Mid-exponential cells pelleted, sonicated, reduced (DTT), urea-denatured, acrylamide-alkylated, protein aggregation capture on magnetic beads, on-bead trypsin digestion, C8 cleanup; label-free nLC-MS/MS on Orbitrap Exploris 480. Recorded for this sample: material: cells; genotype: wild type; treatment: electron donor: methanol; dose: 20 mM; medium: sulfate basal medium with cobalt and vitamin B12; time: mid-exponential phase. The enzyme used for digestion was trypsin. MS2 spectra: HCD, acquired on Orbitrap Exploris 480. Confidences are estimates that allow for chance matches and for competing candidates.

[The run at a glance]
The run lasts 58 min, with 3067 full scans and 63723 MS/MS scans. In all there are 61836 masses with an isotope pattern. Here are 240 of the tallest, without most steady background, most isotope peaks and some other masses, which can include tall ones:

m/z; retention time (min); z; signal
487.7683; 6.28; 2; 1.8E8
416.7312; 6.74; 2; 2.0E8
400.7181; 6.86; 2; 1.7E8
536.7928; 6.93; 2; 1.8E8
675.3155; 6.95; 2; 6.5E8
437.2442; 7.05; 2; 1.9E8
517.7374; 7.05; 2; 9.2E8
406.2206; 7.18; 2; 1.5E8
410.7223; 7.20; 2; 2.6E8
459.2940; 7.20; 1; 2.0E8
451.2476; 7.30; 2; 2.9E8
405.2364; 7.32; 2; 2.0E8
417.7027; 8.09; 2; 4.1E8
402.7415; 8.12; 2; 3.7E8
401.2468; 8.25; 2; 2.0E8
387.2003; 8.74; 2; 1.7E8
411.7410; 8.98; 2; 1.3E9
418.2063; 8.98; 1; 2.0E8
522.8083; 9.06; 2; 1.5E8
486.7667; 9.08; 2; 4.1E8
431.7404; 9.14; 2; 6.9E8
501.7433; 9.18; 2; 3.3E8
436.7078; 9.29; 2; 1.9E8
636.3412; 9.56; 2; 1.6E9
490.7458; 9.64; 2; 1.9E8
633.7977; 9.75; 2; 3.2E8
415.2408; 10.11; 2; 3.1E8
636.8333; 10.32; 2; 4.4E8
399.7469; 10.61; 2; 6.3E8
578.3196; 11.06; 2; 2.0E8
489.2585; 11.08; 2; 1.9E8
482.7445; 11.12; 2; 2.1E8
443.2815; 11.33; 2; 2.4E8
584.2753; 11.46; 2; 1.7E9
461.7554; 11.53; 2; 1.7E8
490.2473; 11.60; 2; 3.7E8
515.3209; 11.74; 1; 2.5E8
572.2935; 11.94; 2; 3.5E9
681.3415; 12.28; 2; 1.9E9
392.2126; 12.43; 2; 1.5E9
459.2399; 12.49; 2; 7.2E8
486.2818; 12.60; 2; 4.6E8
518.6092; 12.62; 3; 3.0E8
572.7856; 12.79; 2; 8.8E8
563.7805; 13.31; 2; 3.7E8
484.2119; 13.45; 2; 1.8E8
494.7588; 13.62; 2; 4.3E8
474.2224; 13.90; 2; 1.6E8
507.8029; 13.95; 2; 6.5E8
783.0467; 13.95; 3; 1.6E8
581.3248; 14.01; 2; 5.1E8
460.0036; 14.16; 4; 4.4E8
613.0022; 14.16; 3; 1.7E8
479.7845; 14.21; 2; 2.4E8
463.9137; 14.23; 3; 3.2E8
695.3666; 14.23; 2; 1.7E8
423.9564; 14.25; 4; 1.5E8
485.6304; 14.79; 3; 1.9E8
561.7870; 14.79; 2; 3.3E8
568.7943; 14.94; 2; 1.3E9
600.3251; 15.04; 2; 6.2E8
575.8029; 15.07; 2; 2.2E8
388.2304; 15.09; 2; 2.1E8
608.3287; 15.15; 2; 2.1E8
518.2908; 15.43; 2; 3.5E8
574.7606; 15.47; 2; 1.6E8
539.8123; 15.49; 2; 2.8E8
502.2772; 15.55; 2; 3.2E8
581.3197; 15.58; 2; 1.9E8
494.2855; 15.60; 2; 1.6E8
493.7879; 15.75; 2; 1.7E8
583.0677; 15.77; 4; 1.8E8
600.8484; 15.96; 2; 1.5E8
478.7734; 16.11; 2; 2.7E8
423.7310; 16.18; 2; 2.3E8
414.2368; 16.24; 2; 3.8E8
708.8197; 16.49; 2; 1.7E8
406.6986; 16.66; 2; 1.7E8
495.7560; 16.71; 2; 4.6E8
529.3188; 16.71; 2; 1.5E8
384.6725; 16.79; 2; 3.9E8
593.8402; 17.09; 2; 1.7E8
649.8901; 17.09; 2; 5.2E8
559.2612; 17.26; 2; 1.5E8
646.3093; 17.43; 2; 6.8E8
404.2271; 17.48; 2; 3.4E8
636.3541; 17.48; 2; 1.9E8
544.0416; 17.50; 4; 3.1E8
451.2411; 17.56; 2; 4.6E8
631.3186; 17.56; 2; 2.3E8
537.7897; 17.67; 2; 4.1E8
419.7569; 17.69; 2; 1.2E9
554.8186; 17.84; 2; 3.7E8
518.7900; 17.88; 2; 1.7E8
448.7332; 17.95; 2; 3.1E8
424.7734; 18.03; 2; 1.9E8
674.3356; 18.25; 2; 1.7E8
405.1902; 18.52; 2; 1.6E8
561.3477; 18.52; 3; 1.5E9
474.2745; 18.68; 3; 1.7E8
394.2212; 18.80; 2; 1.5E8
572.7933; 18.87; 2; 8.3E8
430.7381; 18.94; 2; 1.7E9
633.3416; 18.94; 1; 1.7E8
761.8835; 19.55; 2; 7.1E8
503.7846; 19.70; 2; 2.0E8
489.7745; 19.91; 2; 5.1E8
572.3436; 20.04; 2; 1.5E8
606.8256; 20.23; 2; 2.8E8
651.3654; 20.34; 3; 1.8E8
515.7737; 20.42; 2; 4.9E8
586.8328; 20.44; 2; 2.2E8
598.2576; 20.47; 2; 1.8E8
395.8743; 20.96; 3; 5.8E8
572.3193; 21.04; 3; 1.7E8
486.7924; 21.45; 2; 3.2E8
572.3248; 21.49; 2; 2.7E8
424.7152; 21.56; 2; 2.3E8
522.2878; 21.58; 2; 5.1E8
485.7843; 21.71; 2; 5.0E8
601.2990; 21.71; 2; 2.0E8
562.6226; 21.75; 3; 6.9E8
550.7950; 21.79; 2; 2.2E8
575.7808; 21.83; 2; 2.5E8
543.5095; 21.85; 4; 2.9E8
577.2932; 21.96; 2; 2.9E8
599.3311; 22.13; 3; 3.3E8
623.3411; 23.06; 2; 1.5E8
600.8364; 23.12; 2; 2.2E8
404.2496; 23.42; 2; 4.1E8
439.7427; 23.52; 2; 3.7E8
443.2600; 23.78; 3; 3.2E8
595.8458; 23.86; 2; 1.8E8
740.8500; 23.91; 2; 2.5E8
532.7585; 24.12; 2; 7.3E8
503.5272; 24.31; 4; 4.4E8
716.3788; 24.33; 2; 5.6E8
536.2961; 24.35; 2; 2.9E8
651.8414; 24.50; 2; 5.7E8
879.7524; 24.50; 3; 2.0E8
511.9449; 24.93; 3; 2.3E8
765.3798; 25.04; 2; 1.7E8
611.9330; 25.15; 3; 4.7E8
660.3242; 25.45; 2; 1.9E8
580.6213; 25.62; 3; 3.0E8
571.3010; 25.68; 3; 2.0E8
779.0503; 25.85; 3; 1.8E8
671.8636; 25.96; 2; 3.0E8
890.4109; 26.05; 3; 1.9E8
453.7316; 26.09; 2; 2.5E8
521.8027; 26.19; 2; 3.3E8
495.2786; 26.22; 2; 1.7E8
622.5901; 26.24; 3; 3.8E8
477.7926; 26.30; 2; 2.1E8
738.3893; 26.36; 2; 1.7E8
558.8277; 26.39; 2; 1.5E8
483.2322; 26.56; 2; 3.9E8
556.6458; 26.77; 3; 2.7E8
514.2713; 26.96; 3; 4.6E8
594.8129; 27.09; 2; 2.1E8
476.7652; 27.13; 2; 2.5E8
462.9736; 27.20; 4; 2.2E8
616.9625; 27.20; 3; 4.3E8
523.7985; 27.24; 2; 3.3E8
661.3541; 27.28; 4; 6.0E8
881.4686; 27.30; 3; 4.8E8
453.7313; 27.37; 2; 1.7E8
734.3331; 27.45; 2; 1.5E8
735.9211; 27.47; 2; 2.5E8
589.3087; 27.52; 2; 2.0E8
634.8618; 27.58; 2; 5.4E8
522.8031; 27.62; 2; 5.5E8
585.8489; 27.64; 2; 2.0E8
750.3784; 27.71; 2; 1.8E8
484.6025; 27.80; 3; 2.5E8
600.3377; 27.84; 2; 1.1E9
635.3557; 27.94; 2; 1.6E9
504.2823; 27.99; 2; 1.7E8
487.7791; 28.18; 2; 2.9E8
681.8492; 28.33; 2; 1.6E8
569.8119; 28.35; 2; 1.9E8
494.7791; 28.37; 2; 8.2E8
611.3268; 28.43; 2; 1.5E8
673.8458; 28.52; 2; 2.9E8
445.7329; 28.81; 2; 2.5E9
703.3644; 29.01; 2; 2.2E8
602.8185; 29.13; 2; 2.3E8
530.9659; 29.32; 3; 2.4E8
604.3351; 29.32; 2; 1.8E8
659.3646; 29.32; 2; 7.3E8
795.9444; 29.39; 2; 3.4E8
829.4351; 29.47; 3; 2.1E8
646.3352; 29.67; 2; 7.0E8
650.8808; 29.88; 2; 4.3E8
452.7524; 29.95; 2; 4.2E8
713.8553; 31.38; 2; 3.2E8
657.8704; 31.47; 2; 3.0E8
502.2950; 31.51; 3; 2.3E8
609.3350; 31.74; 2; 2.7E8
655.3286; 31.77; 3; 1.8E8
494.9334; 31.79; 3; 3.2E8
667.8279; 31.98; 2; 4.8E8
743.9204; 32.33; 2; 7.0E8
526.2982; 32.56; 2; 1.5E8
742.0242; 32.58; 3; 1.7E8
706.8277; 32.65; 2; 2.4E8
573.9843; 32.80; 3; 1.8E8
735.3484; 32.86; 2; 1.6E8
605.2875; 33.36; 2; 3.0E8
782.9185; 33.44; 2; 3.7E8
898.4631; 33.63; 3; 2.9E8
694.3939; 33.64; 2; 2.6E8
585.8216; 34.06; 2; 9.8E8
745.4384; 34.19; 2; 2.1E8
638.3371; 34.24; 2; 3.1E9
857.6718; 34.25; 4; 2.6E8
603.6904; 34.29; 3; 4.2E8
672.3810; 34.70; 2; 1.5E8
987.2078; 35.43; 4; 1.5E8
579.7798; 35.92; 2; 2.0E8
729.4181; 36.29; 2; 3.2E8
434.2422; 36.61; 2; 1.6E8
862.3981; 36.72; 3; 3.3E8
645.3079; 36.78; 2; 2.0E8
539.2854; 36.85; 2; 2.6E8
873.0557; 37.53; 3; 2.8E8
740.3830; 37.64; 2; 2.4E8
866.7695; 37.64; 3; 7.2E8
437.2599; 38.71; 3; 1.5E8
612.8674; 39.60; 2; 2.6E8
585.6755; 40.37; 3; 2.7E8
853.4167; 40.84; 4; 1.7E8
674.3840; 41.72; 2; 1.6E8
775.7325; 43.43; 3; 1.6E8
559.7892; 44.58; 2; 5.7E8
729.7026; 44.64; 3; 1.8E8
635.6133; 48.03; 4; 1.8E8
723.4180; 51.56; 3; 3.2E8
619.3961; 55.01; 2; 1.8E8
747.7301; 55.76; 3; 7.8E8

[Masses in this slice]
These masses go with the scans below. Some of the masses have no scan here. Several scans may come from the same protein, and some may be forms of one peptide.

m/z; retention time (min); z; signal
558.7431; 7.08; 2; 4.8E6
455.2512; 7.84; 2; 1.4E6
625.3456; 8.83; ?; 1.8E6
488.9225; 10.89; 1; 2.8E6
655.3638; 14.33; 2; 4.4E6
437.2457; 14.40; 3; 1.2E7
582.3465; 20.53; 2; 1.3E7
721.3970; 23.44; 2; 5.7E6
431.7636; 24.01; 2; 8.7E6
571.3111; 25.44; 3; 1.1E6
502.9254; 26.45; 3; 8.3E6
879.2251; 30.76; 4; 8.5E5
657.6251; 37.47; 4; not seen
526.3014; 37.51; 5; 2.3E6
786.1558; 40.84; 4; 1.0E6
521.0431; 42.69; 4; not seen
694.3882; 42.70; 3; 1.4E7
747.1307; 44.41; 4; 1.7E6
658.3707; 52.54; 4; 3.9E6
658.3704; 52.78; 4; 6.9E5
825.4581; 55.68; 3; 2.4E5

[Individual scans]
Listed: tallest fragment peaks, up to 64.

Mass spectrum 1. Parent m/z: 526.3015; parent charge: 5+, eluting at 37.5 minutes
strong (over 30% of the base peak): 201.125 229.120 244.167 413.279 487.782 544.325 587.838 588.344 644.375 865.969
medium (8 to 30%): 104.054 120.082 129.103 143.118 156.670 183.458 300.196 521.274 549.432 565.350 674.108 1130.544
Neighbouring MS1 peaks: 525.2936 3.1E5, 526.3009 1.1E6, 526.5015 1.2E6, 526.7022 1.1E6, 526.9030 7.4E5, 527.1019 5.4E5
Peak labels: 244.17 y2 | 565.35 y5 | 487.78 y9 2+ | 544.33 y10 2+ | 587.84 y11 2+ | 229.12 b2 | 129.10 y1-H2O | 201.13 a2 | 104.05 imm M | 588.34 y11 2+ M+1
Peptide candidates:
1. IDIDLSKLPVDMLSLSGHKLHAPK | probable
From: Cysteine desulfurase (nifS, A0A4P6HKH4, Solidesulfovibrio carbinolicus)

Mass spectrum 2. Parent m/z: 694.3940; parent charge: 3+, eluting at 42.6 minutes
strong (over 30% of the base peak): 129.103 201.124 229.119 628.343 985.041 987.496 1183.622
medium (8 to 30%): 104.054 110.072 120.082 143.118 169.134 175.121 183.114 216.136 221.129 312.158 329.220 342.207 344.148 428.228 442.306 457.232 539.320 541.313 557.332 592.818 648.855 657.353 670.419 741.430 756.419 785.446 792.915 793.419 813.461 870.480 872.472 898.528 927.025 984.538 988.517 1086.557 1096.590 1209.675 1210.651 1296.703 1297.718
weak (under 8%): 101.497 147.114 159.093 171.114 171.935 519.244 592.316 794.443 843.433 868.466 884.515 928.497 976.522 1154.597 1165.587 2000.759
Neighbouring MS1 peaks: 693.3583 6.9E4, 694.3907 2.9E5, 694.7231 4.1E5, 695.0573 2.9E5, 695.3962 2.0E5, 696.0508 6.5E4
Peak labels: 147.11 y1 | 428.23 y4 | 541.31 y5 | 628.34 y6 | 741.43 y7 | 872.47 y8 | 987.50 y9 | 1086.56 y10 | 1183.62 y11 | 592.32 y11 2+ | 1296.70 y12 | 648.86 y12 2+ | 756.42 y14 2+ | 870.48 y16 2+ | 927.03 y17 2+ | 984.54 y18 2+ | 229.12 b2 | 342.21 b3 | 457.23 b4 | 657.35 b6 | 785.45 b7 | 898.53 b8 | 1209.68 b11 | 129.10 y1-H2O | 539.32 b10-NH3 2+ | 201.12 a2 | 216.14 int. SK | 312.16 int. PVD | 329.22 int. LSK | 344.15 int. DID | 442.31 int. LSKL | 104.05 imm M | 110.07 imm H | 985.04 y18 2+ M+1
Peptide candidates:
1. IDIDLSKLPVDMLSLSGHK | probable
From: Cysteine desulfurase (nifS, A0A4P6HKH4, Solidesulfovibrio carbinolicus)

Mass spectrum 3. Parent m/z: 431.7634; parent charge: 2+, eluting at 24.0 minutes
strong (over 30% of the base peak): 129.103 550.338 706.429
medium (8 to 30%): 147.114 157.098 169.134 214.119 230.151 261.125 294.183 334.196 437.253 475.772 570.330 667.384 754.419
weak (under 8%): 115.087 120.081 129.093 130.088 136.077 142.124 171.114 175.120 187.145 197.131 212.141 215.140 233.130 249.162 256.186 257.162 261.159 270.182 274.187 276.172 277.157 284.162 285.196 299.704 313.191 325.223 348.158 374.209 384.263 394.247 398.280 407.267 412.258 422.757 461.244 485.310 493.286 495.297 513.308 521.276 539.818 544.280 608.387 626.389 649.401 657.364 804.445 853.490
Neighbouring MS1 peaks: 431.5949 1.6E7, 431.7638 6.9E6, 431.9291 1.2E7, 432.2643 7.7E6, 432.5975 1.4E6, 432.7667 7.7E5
Peak labels: 175.12 y1 | 274.19 y2 | 437.25 y3 | 550.34 y4 | 649.40 y5 | 706.43 y6 | 157.10 b2 | 214.12 b3 | 313.19 b4 | 257.16 y2-NH3 | 129.10 a2 | 422.76 precursor-H2O 2+ | 249.16 int. LY-CO | 270.18 int. GVL | 277.16 int. LY | 136.08 imm Y
Peptide candidates:
1. GVGVLYVR | secure
From: Cysteine desulfurase (nifS, A0A4P6HKH4, Solidesulfovibrio carbinolicus)
Likely co-fragmented peptide: ITKPVSPYIFK, 3+, precursor 431.59. Ions: 147.11 y1 | 215.14 b2 | 294.18 y2 | 407.27 y3 | 570.33 y4 | 626.39 b6 | 667.38 y5 | 754.42 y6 | 853.49 y7

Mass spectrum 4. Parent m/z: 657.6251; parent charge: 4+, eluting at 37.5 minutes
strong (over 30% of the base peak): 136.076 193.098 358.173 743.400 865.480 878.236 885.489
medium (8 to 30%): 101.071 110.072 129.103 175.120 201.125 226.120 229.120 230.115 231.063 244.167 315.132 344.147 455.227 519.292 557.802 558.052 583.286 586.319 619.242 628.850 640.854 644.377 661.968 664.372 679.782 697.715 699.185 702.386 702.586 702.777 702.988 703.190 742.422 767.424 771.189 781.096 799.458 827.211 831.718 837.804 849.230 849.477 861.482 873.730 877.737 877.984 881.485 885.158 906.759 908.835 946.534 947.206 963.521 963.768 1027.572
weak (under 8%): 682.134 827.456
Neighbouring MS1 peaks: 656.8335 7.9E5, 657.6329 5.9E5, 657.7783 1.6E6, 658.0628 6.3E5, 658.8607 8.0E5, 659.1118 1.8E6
Peak labels: 244.17 y2 | 644.38 y12 2+ | 767.42 y14 2+ | 865.48 y16 2+ | 229.12 b2 | 827.46 b15 2+ | 129.10 y1-H2O | 881.49 b8-NH3 | 201.13 a2 | 110.07 imm H
Peptide candidates:
1. IDIDLSKLPVDMLSLSGHKLHAPK | probable
From: Cysteine desulfurase (nifS, A0A4P6HKH4, Solidesulfovibrio carbinolicus)

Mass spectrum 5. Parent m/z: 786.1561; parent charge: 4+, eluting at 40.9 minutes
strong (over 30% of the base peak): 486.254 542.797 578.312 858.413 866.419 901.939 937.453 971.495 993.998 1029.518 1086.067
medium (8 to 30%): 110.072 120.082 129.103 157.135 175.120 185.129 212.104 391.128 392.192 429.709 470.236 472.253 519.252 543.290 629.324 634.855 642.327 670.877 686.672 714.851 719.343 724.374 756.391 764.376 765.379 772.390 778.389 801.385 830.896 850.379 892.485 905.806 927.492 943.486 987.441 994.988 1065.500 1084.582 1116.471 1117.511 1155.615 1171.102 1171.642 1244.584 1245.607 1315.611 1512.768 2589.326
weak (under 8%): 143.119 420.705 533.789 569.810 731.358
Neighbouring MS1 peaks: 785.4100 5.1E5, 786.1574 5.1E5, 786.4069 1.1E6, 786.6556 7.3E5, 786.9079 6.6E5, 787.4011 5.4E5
Peak labels: 175.12 y1 | 519.25 y4 | 719.34 y6 | 850.38 y7 | 987.44 y8 | 1116.47 y9 | 1244.58 y10 | 1315.61 y11 | 714.85 y12 2+ | 765.38 y13 2+ | 830.90 y14 2+ | 866.42 y15 2+ | 901.94 y16 2+ | 937.45 y17 2+ | 994.00 y18 2+ | 1029.52 y19 2+ | 686.67 y19 3+ | 1086.07 y20 2+ | 724.37 y20 3+ | 1171.10 y22 2+ | 801.39 b8 | 858.41 b9 | 429.71 b9 2+ | 971.50 b10 | 486.25 b10 2+ | 1084.58 b11 | 542.80 b11 2+ | 1155.62 b12 | 578.31 b12 2+ | 634.86 b13 2+ | 392.19 b8-H2O 2+ | 420.71 b9-H2O 2+ | 533.79 b11-H2O 2+ | 569.81 b12-NH3 2+ | 157.14 int. IA-CO | 185.13 int. IA | 110.07 imm H
Peptide candidates:
1. RAGTENTAGIIALAAAMTLAKEHMAEENTR | secure
From: Cysteine desulfurase (nifS, A0A4P6HKH4, Solidesulfovibrio carbinolicus)

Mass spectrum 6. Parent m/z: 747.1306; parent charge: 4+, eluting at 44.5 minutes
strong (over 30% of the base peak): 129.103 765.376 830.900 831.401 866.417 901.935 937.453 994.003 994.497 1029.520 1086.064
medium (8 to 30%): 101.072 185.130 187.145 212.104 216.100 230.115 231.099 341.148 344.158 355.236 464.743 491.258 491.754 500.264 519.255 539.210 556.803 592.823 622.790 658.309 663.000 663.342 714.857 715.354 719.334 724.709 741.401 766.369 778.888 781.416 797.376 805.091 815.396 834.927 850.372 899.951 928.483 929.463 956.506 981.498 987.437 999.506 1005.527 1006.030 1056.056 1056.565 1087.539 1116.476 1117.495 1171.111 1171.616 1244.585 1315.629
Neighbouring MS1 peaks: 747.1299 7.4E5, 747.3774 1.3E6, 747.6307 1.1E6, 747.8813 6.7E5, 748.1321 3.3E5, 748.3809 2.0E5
Against scan 5, the neutral mass is about 156.10 Da lighter. The peaks in common include that scan's y14 2+, y15 2+, y16 2+, y17 2+, y18 2+, y19 2+, y20 2+ and y22 2+. Moved by the same mass: scan 5's b10 to 815.40 (b9 here), b11 to 928.48 (b10 here), b12 to 999.51 (b11 here).
Peak labels: 519.26 y4 | 719.33 y6 | 850.37 y7 | 987.44 y8 | 1116.48 y9 | 1244.59 y10 | 622.79 y10 2+ | 1315.63 y11 | 658.31 y11 2+ | 714.86 y12 2+ | 765.38 y13 2+ | 830.90 y14 2+ | 866.42 y15 2+ | 901.94 y16 2+ | 937.45 y17 2+ | 994.00 y18 2+ | 663.00 y18 3+ | 1029.52 y19 2+ | 1086.06 y20 2+ | 1171.11 y22 2+ | 230.12 b3 | 815.40 b9 | 928.48 b10 | 999.51 b11 | 212.10 b3-H2O | 341.15 b4-H2O | 797.38 b9-H2O | 981.50 b11-H2O | 101.07 a2 | 185.13 int. IA | 216.10 int. NT | 231.10 int. TE | 344.16 int. NTAG | 355.24 int. AGII | 715.35 y12 2+ M+1 | 831.40 y14 2+ M+1 | 994.50 y18 2+ M+1 | 1171.62 y22 2+ M+1
Peptide candidates:
1. AGTENTAGIIALAAAMTLAKEHMAEENTR | secure
From: Cysteine desulfurase (nifS, A0A4P6HKH4, Solidesulfovibrio carbinolicus)

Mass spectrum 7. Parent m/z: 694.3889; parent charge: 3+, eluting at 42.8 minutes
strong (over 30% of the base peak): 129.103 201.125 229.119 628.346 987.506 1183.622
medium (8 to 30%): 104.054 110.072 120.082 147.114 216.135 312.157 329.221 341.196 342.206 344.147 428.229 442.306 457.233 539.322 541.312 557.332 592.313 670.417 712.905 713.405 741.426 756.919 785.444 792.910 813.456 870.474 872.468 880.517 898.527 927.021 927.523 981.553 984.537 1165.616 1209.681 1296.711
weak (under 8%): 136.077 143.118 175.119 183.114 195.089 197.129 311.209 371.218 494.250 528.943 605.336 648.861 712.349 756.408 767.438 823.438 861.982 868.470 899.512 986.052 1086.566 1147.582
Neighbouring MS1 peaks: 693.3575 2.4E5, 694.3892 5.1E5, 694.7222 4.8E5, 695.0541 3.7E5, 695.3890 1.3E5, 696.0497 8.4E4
The same precursor as scan 2 and at about the same time. The peaks in common include that scan's y11, y11 2+, y12, y12 2+, y14 2+, y16 2+, y17 2+ and y18 2+.
Peak labels: 147.11 y1 | 341.20 y3 | 428.23 y4 | 541.31 y5 | 628.35 y6 | 741.43 y7 | 371.22 y7 2+ | 872.47 y8 | 987.51 y9 | 494.25 y9 2+ | 1086.57 y10 | 1183.62 y11 | 592.31 y11 2+ | 1296.71 y12 | 648.86 y12 2+ | 712.91 y13 2+ | 756.41 y14 2+ | 870.47 y16 2+ | 927.02 y17 2+ | 984.54 y18 2+ | 229.12 b2 | 342.21 b3 | 457.23 b4 | 785.44 b7 | 898.53 b8 | 1209.68 b11 | 605.34 b11 2+ | 129.10 y1-H2O | 1165.62 y11-H2O | 767.44 b7-H2O | 880.52 b8-H2O | 539.32 b10-NH3 2+ | 861.98 b16-H2O 2+ | 201.13 a2 | 195.09 int. GH | 197.13 int. PV | 216.14 int. SK | 311.21 int. LSK-H2O | 312.16 int. PVD | 329.22 int. LSK | 344.15 int. DID | 442.31 int. LSKL | 104.05 imm M | 110.07 imm H | 713.41 y13 2+ M+1 | 927.52 y17 2+ M+1
Peptide candidates:
1. IDIDLSKLPVDMLSLSGHK | secure
From: Cysteine desulfurase (nifS, A0A4P6HKH4, Solidesulfovibrio carbinolicus)

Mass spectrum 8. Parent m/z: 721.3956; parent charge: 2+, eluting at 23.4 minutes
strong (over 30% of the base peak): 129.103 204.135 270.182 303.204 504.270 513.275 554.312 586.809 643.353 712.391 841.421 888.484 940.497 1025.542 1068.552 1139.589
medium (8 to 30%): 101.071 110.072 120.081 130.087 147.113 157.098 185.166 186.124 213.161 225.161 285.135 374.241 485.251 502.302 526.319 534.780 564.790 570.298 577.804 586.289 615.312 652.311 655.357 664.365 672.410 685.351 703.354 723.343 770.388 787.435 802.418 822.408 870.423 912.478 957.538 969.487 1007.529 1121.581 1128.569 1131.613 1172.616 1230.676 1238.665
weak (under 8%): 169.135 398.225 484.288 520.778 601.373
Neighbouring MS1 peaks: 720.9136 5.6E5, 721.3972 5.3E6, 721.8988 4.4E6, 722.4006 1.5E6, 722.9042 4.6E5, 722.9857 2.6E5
Peak labels: 147.11 y1 | 204.14 y2 | 303.20 y3 | 374.24 y4 | 502.30 y5 | 601.37 y6 | 672.41 y7 | 787.44 y8 | 888.48 y9 | 1025.54 y10 | 513.28 y10 2+ | 1172.62 y11 | 586.81 y11 2+ | 643.35 y12 2+ | 157.10 b2 | 270.18 b3 | 554.31 b5 | 655.36 b6 | 770.39 b7 | 841.42 b8 | 940.50 b9 | 1068.55 b10 | 534.78 b10 2+ | 1139.59 b11 | 570.30 b11 2+ | 1238.67 b12 | 130.09 y1-NH3 | 186.12 y2-H2O | 1007.53 y10-H2O | 504.27 y10-H2O 2+ | 577.80 y11-H2O 2+ | 1121.58 b11-H2O | 129.10 a2 | 526.32 a5 | 712.39 precursor-H2O 2+ | 185.17 int. VL-CO | 213.16 int. VL | 285.14 int. FH | 101.07 imm Q | 110.07 imm H | 120.08 imm F
Peptide candidates:
1. GVLFHTDAVQAVGK | secure
From: Cysteine desulfurase (nifS, A0A4P6HKH4, Solidesulfovibrio carbinolicus)

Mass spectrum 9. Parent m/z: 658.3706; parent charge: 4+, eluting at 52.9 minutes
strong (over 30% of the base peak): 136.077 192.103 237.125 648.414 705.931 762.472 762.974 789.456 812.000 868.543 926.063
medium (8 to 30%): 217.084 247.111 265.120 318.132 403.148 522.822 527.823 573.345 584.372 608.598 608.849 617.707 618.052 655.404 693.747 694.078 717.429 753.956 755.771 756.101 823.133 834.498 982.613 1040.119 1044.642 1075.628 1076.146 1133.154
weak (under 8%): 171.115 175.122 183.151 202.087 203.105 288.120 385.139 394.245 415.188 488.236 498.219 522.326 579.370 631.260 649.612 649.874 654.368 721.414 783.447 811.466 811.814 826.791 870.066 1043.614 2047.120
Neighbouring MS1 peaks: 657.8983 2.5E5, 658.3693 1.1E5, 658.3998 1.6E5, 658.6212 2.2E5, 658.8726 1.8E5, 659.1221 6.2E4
Peak labels: 175.12 y1 | 394.25 y6 2+ | 527.82 y9 2+ | 584.37 y10 2+ | 648.41 y11 2+ | 705.93 y12 2+ | 762.47 y13 2+ | 812.00 y14 2+ | 868.54 y15 2+ | 579.37 y15 3+ | 926.06 y16 2+ | 617.71 y16 3+ | 982.61 y17 2+ | 655.40 y17 3+ | 1040.12 y18 2+ | 693.75 y18 3+ | 1075.63 y19 2+ | 717.43 y19 3+ | 1133.15 y20 2+ | 755.77 y20 3+ | 789.46 y21 3+ | 823.13 y22 3+ | 265.12 b2 | 753.96 y13-NH3 2+ | 247.11 b2-H2O | 237.13 a2 | 171.12 int. GI | 203.11 int. TT | 217.08 int. TD | 288.12 int. TDA | 318.13 int. TTD | 403.15 int. TDAD | 415.19 int. DADI | 136.08 imm Y | 694.08 y18 3+ M+1 | 756.10 y20 3+ M+1 | 762.97 y13 2+ M+1
Peptide candidates:
1. YTTDADIDLVLDKLPGIIETLRR | secure
From: Cysteine desulfurase (nifS, A0A4P6HKH4, Solidesulfovibrio carbinolicus)

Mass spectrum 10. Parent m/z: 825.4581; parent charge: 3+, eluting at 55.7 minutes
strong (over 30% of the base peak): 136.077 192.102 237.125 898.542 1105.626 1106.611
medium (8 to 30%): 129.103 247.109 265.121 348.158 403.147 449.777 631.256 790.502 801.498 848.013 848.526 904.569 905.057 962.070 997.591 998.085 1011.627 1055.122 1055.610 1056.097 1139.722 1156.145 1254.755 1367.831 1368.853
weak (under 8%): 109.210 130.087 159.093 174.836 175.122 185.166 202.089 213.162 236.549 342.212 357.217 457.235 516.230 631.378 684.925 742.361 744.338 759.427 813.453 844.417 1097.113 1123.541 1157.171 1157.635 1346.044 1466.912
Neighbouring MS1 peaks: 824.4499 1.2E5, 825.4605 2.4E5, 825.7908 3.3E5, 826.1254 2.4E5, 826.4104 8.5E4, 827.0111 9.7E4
Relative to scan 9, this peptide measures about 156.10 Da lighter. Recurring here: scan 9's b2 and y1. Moved by the same mass, divided by the ion's charge: scan 9's y9 2+ to 449.78 (y8 2+ here), y15 2+ to 790.50 (y14 2+ here), y16 2+ to 848.01 (y15 2+ here), y17 2+ to 904.57 (y16 2+ here), y18 2+ to 962.07 (y17 2+ here).
Peak labels: 175.12 y1 | 631.38 y5 | 801.50 y7 | 898.54 y8 | 449.78 y8 2+ | 1011.63 y9 | 1139.72 y10 | 1254.76 y11 | 1367.83 y12 | 1466.91 y13 | 790.50 y14 2+ | 848.01 y15 2+ | 904.57 y16 2+ | 962.07 y17 2+ | 997.59 y18 2+ | 1105.63 y20 2+ | 1156.15 y21 2+ | 265.12 b2 | 1097.11 y20-NH3 2+ | 247.11 b2-H2O | 348.16 b3-H2O | 237.13 a2 | 185.17 int. LV-CO | 213.16 int. LV | 357.22 int. LDK | 403.15 int. TDAD | 457.24 int. DIDL | 136.08 imm Y | 998.09 y18 2+ M+1
Peptide candidates:
1. YTTDADIDLVLDKLPGIIETLR | secure
From: Cysteine desulfurase (nifS, A0A4P6HKH4, Solidesulfovibrio carbinolicus)

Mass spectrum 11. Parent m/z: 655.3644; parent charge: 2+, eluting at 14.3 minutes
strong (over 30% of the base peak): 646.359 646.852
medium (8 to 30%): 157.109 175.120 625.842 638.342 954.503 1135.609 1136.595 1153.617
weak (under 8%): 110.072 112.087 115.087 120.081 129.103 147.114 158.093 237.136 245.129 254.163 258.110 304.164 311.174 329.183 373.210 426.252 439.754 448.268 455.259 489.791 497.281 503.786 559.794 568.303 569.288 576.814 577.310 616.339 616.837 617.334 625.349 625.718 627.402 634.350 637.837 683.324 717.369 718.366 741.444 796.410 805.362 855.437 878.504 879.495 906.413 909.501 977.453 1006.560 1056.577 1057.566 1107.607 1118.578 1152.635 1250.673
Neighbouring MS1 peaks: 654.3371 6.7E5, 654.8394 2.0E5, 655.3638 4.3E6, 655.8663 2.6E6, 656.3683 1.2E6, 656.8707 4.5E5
Peak labels: 175.12 y1 | 304.16 y2 | 569.29 y4 | 683.32 y6 | 796.41 y7 | 909.50 y8 | 455.26 y8 2+ | 1056.58 y9 | 1153.62 y10 | 577.31 y10 2+ | 254.16 b2 | 627.40 b5 | 741.44 b7 | 878.50 b8 | 439.75 b8 2+ | 1006.56 b9 | 503.79 b9 2+ | 1135.61 b10 | 568.30 b10 2+ | 157.11 y1-H2O | 158.09 y1-NH3 | 1136.60 y10-NH3 | 237.14 b2-NH3 | 497.28 b4-NH3 | 1118.58 b10-NH3 | 559.79 b10-NH3 2+ | 1107.61 a10 | 646.36 precursor-H2O 2+ | 646.85 precursor-NH3 2+ | 245.13 int. PF | 258.11 int. QE | 110.07 imm H | 112.09 imm R-NH3 | 120.08 imm F
Peptide candidates:
1. RPFLIGGHQER | secure
From: Cysteine desulfurase (nifS, A0A4P6HKH4, Solidesulfovibrio carbinolicus)

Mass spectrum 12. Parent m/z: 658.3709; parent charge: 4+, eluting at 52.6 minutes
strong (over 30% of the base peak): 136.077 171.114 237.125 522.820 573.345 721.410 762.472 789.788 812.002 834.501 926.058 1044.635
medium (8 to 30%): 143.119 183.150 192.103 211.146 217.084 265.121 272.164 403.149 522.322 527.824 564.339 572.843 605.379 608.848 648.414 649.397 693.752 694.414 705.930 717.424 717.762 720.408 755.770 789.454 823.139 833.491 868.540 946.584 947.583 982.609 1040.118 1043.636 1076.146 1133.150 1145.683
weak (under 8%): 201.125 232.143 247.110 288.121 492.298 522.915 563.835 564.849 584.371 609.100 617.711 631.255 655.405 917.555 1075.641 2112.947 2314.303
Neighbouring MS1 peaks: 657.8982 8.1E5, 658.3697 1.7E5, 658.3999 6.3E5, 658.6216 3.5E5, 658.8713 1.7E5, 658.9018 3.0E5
The same precursor as scan 9 and at about the same time. Shared peaks include scan 9's y18 2+, y18 3+, y19 2+, y19 3+, y20 2+, y20 3+, y21 3+ and y22 3+.
Peak labels: 527.82 y9 2+ | 584.37 y10 2+ | 648.41 y11 2+ | 705.93 y12 2+ | 762.47 y13 2+ | 812.00 y14 2+ | 868.54 y15 2+ | 926.06 y16 2+ | 617.71 y16 3+ | 982.61 y17 2+ | 655.41 y17 3+ | 1040.12 y18 2+ | 693.75 y18 3+ | 1075.64 y19 2+ | 717.42 y19 3+ | 1133.15 y20 2+ | 755.77 y20 3+ | 789.45 y21 3+ | 823.14 y22 3+ | 265.12 b2 | 917.56 y16-NH3 2+ | 247.11 b2-H2O | 237.13 a2 | 288.12 int. TDA | 403.15 int. TDAD | 136.08 imm Y | 717.76 y19 3+ M+1 | 789.79 y21 3+ M+1 | 1076.15 y19 2+ M+1
Peptide candidates:
1. YTTDADIDLVLDKLPGIIETLRR | secure
From: Cysteine desulfurase (nifS, A0A4P6HKH4, Solidesulfovibrio carbinolicus)
Likely co-fragmented peptide: AVTPLLDLFLGR, 2+, precursor 657.90. Ions: 171.11 b2 | 232.14 y2 | 272.16 b3 | 492.30 y4 | 605.38 y5 | 720.41 y6 | 833.49 y7 | 946.58 y8 | 1043.64 y9

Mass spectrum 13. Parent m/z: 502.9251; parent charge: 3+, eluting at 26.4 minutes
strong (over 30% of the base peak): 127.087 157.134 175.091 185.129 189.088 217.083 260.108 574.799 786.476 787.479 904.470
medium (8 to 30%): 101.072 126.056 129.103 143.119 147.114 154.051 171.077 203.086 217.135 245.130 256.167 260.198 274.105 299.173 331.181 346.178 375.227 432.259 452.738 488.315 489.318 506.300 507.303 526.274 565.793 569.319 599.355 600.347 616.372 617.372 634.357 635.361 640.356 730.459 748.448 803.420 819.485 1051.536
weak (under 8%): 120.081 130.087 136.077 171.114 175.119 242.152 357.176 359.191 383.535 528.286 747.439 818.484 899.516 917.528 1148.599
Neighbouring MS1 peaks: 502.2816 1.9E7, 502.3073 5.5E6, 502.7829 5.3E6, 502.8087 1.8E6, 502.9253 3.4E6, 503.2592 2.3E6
Peak labels: 175.12 y1 | 432.26 y4 | 569.32 y5 | 640.36 y6 | 803.42 y7 | 904.47 y8 | 452.74 y8 2+ | 1051.54 y9 | 526.27 y9 2+ | 1148.60 y10 | 574.80 y10 2+ | 203.09 b2 | 260.11 b3 | 565.79 y10-H2O 2+ | 175.09 a2 | 346.18 int. PFT | 120.08 imm F | 136.08 imm Y
Peptide candidates:
1. AMGVPFTYAHGSIR | secure
From: Cysteine desulfurase (nifS, A0A4P6HKH4, Solidesulfovibrio carbinolicus)
Likely co-fragmented peptide: SEGLQLDLK, 2+, precursor 501.78. Ions: 147.11 y1 | 217.08 b2 | 260.20 y2 | 274.11 b3 | 375.23 y3 | 616.37 y5 | 786.48 y7

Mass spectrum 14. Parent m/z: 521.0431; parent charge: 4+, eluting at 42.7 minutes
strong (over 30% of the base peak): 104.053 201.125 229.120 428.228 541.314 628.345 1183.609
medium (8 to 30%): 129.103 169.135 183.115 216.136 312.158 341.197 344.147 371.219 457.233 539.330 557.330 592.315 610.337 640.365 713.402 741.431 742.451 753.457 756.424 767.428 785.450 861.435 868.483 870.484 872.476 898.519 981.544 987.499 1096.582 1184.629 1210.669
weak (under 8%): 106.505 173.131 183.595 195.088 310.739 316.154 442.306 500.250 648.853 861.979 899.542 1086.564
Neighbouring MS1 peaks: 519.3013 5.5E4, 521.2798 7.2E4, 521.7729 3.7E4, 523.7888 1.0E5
Same neutral mass as scan 7, in a different charge state and at about the same time. The peaks in common include scan 7's y8, y9, y10, y11, y11 2+, y12 2+, y14 2+ and y16 2+.
Peak labels: 341.20 y3 | 428.23 y4 | 541.31 y5 | 628.35 y6 | 741.43 y7 | 371.22 y7 2+ | 872.48 y8 | 987.50 y9 | 1086.56 y10 | 1183.61 y11 | 592.32 y11 2+ | 648.85 y12 2+ | 756.42 y14 2+ | 870.48 y16 2+ | 229.12 b2 | 457.23 b4 | 785.45 b7 | 898.52 b8 | 129.10 y1-H2O | 610.34 y6-H2O | 767.43 b7-H2O | 861.98 b16-H2O 2+ | 201.13 a2 | 195.09 int. GH | 216.14 int. SK | 312.16 int. PVD | 316.15 int. DLS | 344.15 int. DID | 442.31 int. LSKL | 104.05 imm M
Peptide candidates:
1. IDIDLSKLPVDMLSLSGHK | secure
From: Cysteine desulfurase (nifS, A0A4P6HKH4, Solidesulfovibrio carbinolicus)

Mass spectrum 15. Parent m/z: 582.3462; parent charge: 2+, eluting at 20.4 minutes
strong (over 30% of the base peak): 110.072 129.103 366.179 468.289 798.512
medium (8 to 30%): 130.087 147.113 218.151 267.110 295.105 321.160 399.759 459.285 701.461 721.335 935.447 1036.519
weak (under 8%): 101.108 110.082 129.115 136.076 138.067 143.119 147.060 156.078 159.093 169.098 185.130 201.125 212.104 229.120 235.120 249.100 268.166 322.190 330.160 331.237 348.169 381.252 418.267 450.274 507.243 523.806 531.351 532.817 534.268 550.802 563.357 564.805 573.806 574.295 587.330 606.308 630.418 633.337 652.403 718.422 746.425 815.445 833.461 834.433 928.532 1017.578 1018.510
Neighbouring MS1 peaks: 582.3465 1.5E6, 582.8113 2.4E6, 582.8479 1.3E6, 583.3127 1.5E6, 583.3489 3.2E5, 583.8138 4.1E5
Peak labels: 147.11 y1 | 218.15 y2 | 331.24 y3 | 418.27 y4 | 531.35 y5 | 630.42 y6 | 701.46 y7 | 798.51 y8 | 399.76 y8 2+ | 468.29 y9 2+ | 532.82 y10 2+ | 229.12 b2 | 366.18 b3 | 534.27 b5 | 633.34 b6 | 746.43 b7 | 833.46 b8 | 1017.58 b10 | 129.10 y1-H2O | 130.09 y1-NH3 | 459.29 y9-H2O 2+ | 523.81 y10-H2O 2+ | 348.17 b3-H2O | 815.45 b8-H2O | 928.53 b9-H2O | 201.13 a2 | 169.10 int. PA | 185.13 int. LA | 235.12 int. HP | 249.10 int. EH-H2O | 267.11 int. EH | 268.17 int. PAV | 381.25 int. PAVL | 101.11 imm K | 110.07 imm H
Peptide candidates:
1. VEHPAVLSLAK | secure
From: Cysteine desulfurase (nifS, A0A4P6HKH4, Solidesulfovibrio carbinolicus)

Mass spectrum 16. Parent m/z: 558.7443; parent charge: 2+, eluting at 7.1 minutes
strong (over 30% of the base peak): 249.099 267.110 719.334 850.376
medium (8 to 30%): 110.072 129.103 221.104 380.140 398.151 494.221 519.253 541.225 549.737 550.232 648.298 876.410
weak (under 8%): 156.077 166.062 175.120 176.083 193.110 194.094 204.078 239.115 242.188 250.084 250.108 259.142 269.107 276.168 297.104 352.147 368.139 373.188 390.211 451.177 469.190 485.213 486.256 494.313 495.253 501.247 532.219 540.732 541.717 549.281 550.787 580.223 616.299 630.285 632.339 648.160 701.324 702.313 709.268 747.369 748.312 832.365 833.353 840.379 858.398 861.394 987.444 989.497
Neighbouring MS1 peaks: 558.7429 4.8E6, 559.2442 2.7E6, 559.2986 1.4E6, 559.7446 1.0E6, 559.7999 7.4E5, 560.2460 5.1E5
Relative to scan 6, this peptide measures about 1869.02 Da lighter. Recurring here: that scan's y4, y6, y7 and y8.
Peak labels: 175.12 y1 | 276.17 y2 | 390.21 y3 | 519.25 y4 | 648.30 y5 | 719.33 y6 | 850.38 y7 | 987.44 y8 | 494.22 y8 2+ | 267.11 b2 | 398.15 b3 | 469.19 b4 | 259.14 y2-NH3 | 373.19 y3-NH3 | 501.25 y4-H2O | 630.29 y5-H2O | 701.32 y6-H2O | 702.31 y6-NH3 | 832.37 y7-H2O | 833.35 y7-NH3 | 485.21 y8-H2O 2+ | 249.10 b2-H2O | 380.14 b3-H2O | 451.18 b4-H2O | 580.22 b5-H2O | 709.27 b6-H2O | 239.12 a2 | 549.74 precursor-H2O 2+ | 550.23 precursor-NH3 2+ | 269.11 int. HM | 110.07 imm H
Peptide candidates:
1. EHMAEENTR | secure
From: Cysteine desulfurase (nifS, A0A4P6HKH4, Solidesulfovibrio carbinolicus)

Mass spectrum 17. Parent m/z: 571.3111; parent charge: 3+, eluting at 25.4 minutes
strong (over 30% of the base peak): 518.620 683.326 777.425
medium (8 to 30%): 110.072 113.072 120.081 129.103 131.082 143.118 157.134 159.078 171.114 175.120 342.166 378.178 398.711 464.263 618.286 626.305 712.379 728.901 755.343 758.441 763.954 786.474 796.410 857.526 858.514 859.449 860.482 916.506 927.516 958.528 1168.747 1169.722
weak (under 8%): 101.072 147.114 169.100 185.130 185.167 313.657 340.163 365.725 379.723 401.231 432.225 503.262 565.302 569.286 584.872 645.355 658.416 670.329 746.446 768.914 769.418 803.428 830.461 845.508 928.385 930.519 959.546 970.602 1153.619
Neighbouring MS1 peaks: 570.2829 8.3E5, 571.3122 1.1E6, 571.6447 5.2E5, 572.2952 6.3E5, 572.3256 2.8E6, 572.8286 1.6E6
Compared with scan 11, this peptide measures about 402.20 Da heavier. Shared peaks include scan 11's y1, y4, y6, y7 and y10.
Peak labels: 175.12 y1 | 432.23 y3 | 569.29 y4 | 626.31 y5 | 313.66 y5 2+ | 683.33 y6 | 342.17 y6 2+ | 796.41 y7 | 398.71 y7 2+ | 1153.62 y10 | 728.90 y12 2+ | 777.43 y13 2+ | 518.62 y13 3+ | 159.08 b2 | 803.43 b7 | 916.51 b8 | 768.91 y13-NH3 2+ | 131.08 a2 | 565.30 precursor-H2O 3+ | 143.12 int. IG-CO | 171.11 int. IG | 401.23 int. PFR | 645.36 int. PFRPF | 758.44 int. PFRPFL | 101.07 imm Q | 110.07 imm H | 120.08 imm F | 769.42 y13-NH3 2+ M+1
Peptide candidates:
1. GTPFRPFLIGGHQER | secure
From: Cysteine desulfurase (nifS, A0A4P6HKH4, Solidesulfovibrio carbinolicus)

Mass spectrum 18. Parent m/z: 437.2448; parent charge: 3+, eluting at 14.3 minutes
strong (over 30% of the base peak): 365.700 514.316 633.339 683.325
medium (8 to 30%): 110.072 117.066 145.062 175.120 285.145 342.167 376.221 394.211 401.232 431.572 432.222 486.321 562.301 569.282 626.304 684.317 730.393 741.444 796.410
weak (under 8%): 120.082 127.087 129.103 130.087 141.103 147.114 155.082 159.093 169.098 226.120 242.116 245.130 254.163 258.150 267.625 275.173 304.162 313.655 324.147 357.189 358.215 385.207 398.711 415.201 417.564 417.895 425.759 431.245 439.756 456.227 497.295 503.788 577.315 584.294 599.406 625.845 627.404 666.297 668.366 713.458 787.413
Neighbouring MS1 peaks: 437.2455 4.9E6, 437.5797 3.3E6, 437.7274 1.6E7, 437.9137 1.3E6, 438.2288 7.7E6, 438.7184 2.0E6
The same neutral mass as scan 11, at another charge and at about the same time. Shared peaks include that scan's b8 2+, b9 2+, y1, y2, y4, y6, y7 and y10 2+.
Peak labels: 175.12 y1 | 304.16 y2 | 432.22 y3 | 569.28 y4 | 285.15 y4 2+ | 626.30 y5 | 313.66 y5 2+ | 683.33 y6 | 342.17 y6 2+ | 796.41 y7 | 398.71 y7 2+ | 577.32 y10 2+ | 254.16 b2 | 401.23 b3 | 514.32 b4 | 627.40 b5 | 741.44 b7 | 439.76 b8 2+ | 503.79 b9 2+ | 666.30 y6-NH3 | 497.30 b4-NH3 | 486.32 a4 | 599.41 a5 | 431.25 precursor-H2O 3+ | 431.57 precursor-NH3 3+ | 245.13 int. PF | 358.22 int. PFL | 110.07 imm H | 120.08 imm F
Peptide candidates:
1. RPFLIGGHQER | secure
From: Cysteine desulfurase (nifS, A0A4P6HKH4, Solidesulfovibrio carbinolicus)

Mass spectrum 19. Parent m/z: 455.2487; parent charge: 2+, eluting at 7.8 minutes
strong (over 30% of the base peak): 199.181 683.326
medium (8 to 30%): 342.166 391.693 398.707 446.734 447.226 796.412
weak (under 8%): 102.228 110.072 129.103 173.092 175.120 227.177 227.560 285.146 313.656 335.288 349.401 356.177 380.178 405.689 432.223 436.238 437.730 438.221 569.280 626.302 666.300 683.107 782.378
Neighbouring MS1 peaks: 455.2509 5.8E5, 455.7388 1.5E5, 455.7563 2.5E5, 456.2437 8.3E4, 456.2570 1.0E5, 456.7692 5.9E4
Compared with scan 18, this peptide measures about 400.23 Da lighter. The peaks in common include that scan's y4, y4 2+, y5, y5 2+, y6, y6 2+, y7 and y7 2+. Moved by the same mass: scan 18's b5 to 227.18 (b2 here).
Peak labels: 175.12 y1 | 432.22 y3 | 569.28 y4 | 285.15 y4 2+ | 626.30 y5 | 313.66 y5 2+ | 683.33 y6 | 342.17 y6 2+ | 796.41 y7 | 398.71 y7 2+ | 227.18 b2 | 666.30 y6-NH3 | 199.18 a2 | 446.73 precursor-NH3 2+ | 110.07 imm H
Peptide candidates:
1. LIGGHQER | secure
From: Cysteine desulfurase (nifS, A0A4P6HKH4, Solidesulfovibrio carbinolicus)

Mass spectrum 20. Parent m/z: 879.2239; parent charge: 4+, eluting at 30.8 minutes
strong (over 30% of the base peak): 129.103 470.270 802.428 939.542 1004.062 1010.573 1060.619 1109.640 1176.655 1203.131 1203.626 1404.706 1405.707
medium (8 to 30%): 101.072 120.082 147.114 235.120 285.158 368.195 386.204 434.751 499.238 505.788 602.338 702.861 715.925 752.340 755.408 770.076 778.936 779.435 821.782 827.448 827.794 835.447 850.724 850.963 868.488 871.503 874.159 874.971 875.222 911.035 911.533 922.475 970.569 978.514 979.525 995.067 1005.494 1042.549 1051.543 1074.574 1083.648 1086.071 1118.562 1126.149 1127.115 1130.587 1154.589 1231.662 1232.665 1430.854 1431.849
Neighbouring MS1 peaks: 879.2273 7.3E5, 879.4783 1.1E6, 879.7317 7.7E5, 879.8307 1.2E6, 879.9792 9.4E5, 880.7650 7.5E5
Peak labels: 147.11 y1 | 778.94 y14 2+ | 1042.55 y19 2+ | 1086.07 y20 2+ | 1154.59 y21 2+ | 770.08 y21 3+ | 1203.13 y22 2+ | 802.43 y22 3+ | 835.45 y23 3+ | 755.41 b7 | 868.49 b8 | 434.75 b8 2+ | 939.54 b9 | 470.27 b9 2+ | 1010.57 b10 | 505.79 b10 2+ | 1109.64 b11 | 979.53 b19 2+ | 129.10 y1-H2O | 1074.57 y10-NH3 | 368.20 b3-NH3 | 1203.63 b23-NH3 2+ | 911.53 a9 | 874.97 precursor-NH3 4+ | 235.12 int. PH | 285.16 int. ING | 101.07 imm Q | 120.08 imm F | 779.44 y14 2+ M+1 | 875.22 precursor-NH3 4+ M+1
Peptide candidates:
1. DRLEAGILAAVPHSQINGDTAHRLPNTTSIAFK | probable
From: Cysteine desulfurase (nifS, A0A4P6HKH4, Solidesulfovibrio carbinolicus)

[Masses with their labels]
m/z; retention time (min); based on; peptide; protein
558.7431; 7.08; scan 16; EHMAEENTR; nifS
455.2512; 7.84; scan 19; LIGGHQER; nifS
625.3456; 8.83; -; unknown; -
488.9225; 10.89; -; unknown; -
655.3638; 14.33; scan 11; RPFLIGGHQER; nifS
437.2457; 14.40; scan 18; RPFLIGGHQER; nifS
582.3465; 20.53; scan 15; VEHPAVLSLAK; nifS
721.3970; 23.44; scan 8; GVLFHTDAVQAVGK; nifS
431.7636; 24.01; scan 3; GVGVLYVR; nifS
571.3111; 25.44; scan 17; GTPFRPFLIGGHQER; nifS
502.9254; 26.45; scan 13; AMGVPFTYAHGSIR; nifS
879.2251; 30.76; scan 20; DRLEAGILAAVPHSQINGDTAHRLPNTTSIAFK; nifS
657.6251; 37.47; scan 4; IDIDLSKLPVDMLSLSGHKLHAPK; nifS
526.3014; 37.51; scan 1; IDIDLSKLPVDMLSLSGHKLHAPK; nifS
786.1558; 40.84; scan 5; RAGTENTAGIIALAAAMTLAKEHMAEENTR; nifS
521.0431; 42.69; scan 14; IDIDLSKLPVDMLSLSGHK; nifS
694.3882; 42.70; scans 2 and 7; IDIDLSKLPVDMLSLSGHK; nifS
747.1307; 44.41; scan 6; AGTENTAGIIALAAAMTLAKEHMAEENTR; nifS
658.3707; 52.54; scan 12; YTTDADIDLVLDKLPGIIETLRR; nifS
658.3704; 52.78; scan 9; YTTDADIDLVLDKLPGIIETLRR; nifS
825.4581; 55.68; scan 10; YTTDADIDLVLDKLPGIIETLR; nifS

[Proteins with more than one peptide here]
- Scans 1, 2, 3, 4, 5, 6, 7, 8, 9, 10, 11, 12, 13, 14, 15, 16, 17, 18, 19 and 20: 15 peptides of Cysteine desulfurase (nifS, A0A4P6HKH4, Solidesulfovibrio carbinolicus). These scans cover residues 98-108, 170-215, 217-231, 234-263, 269-301, 338-351 and 357-379 of its 395 residues.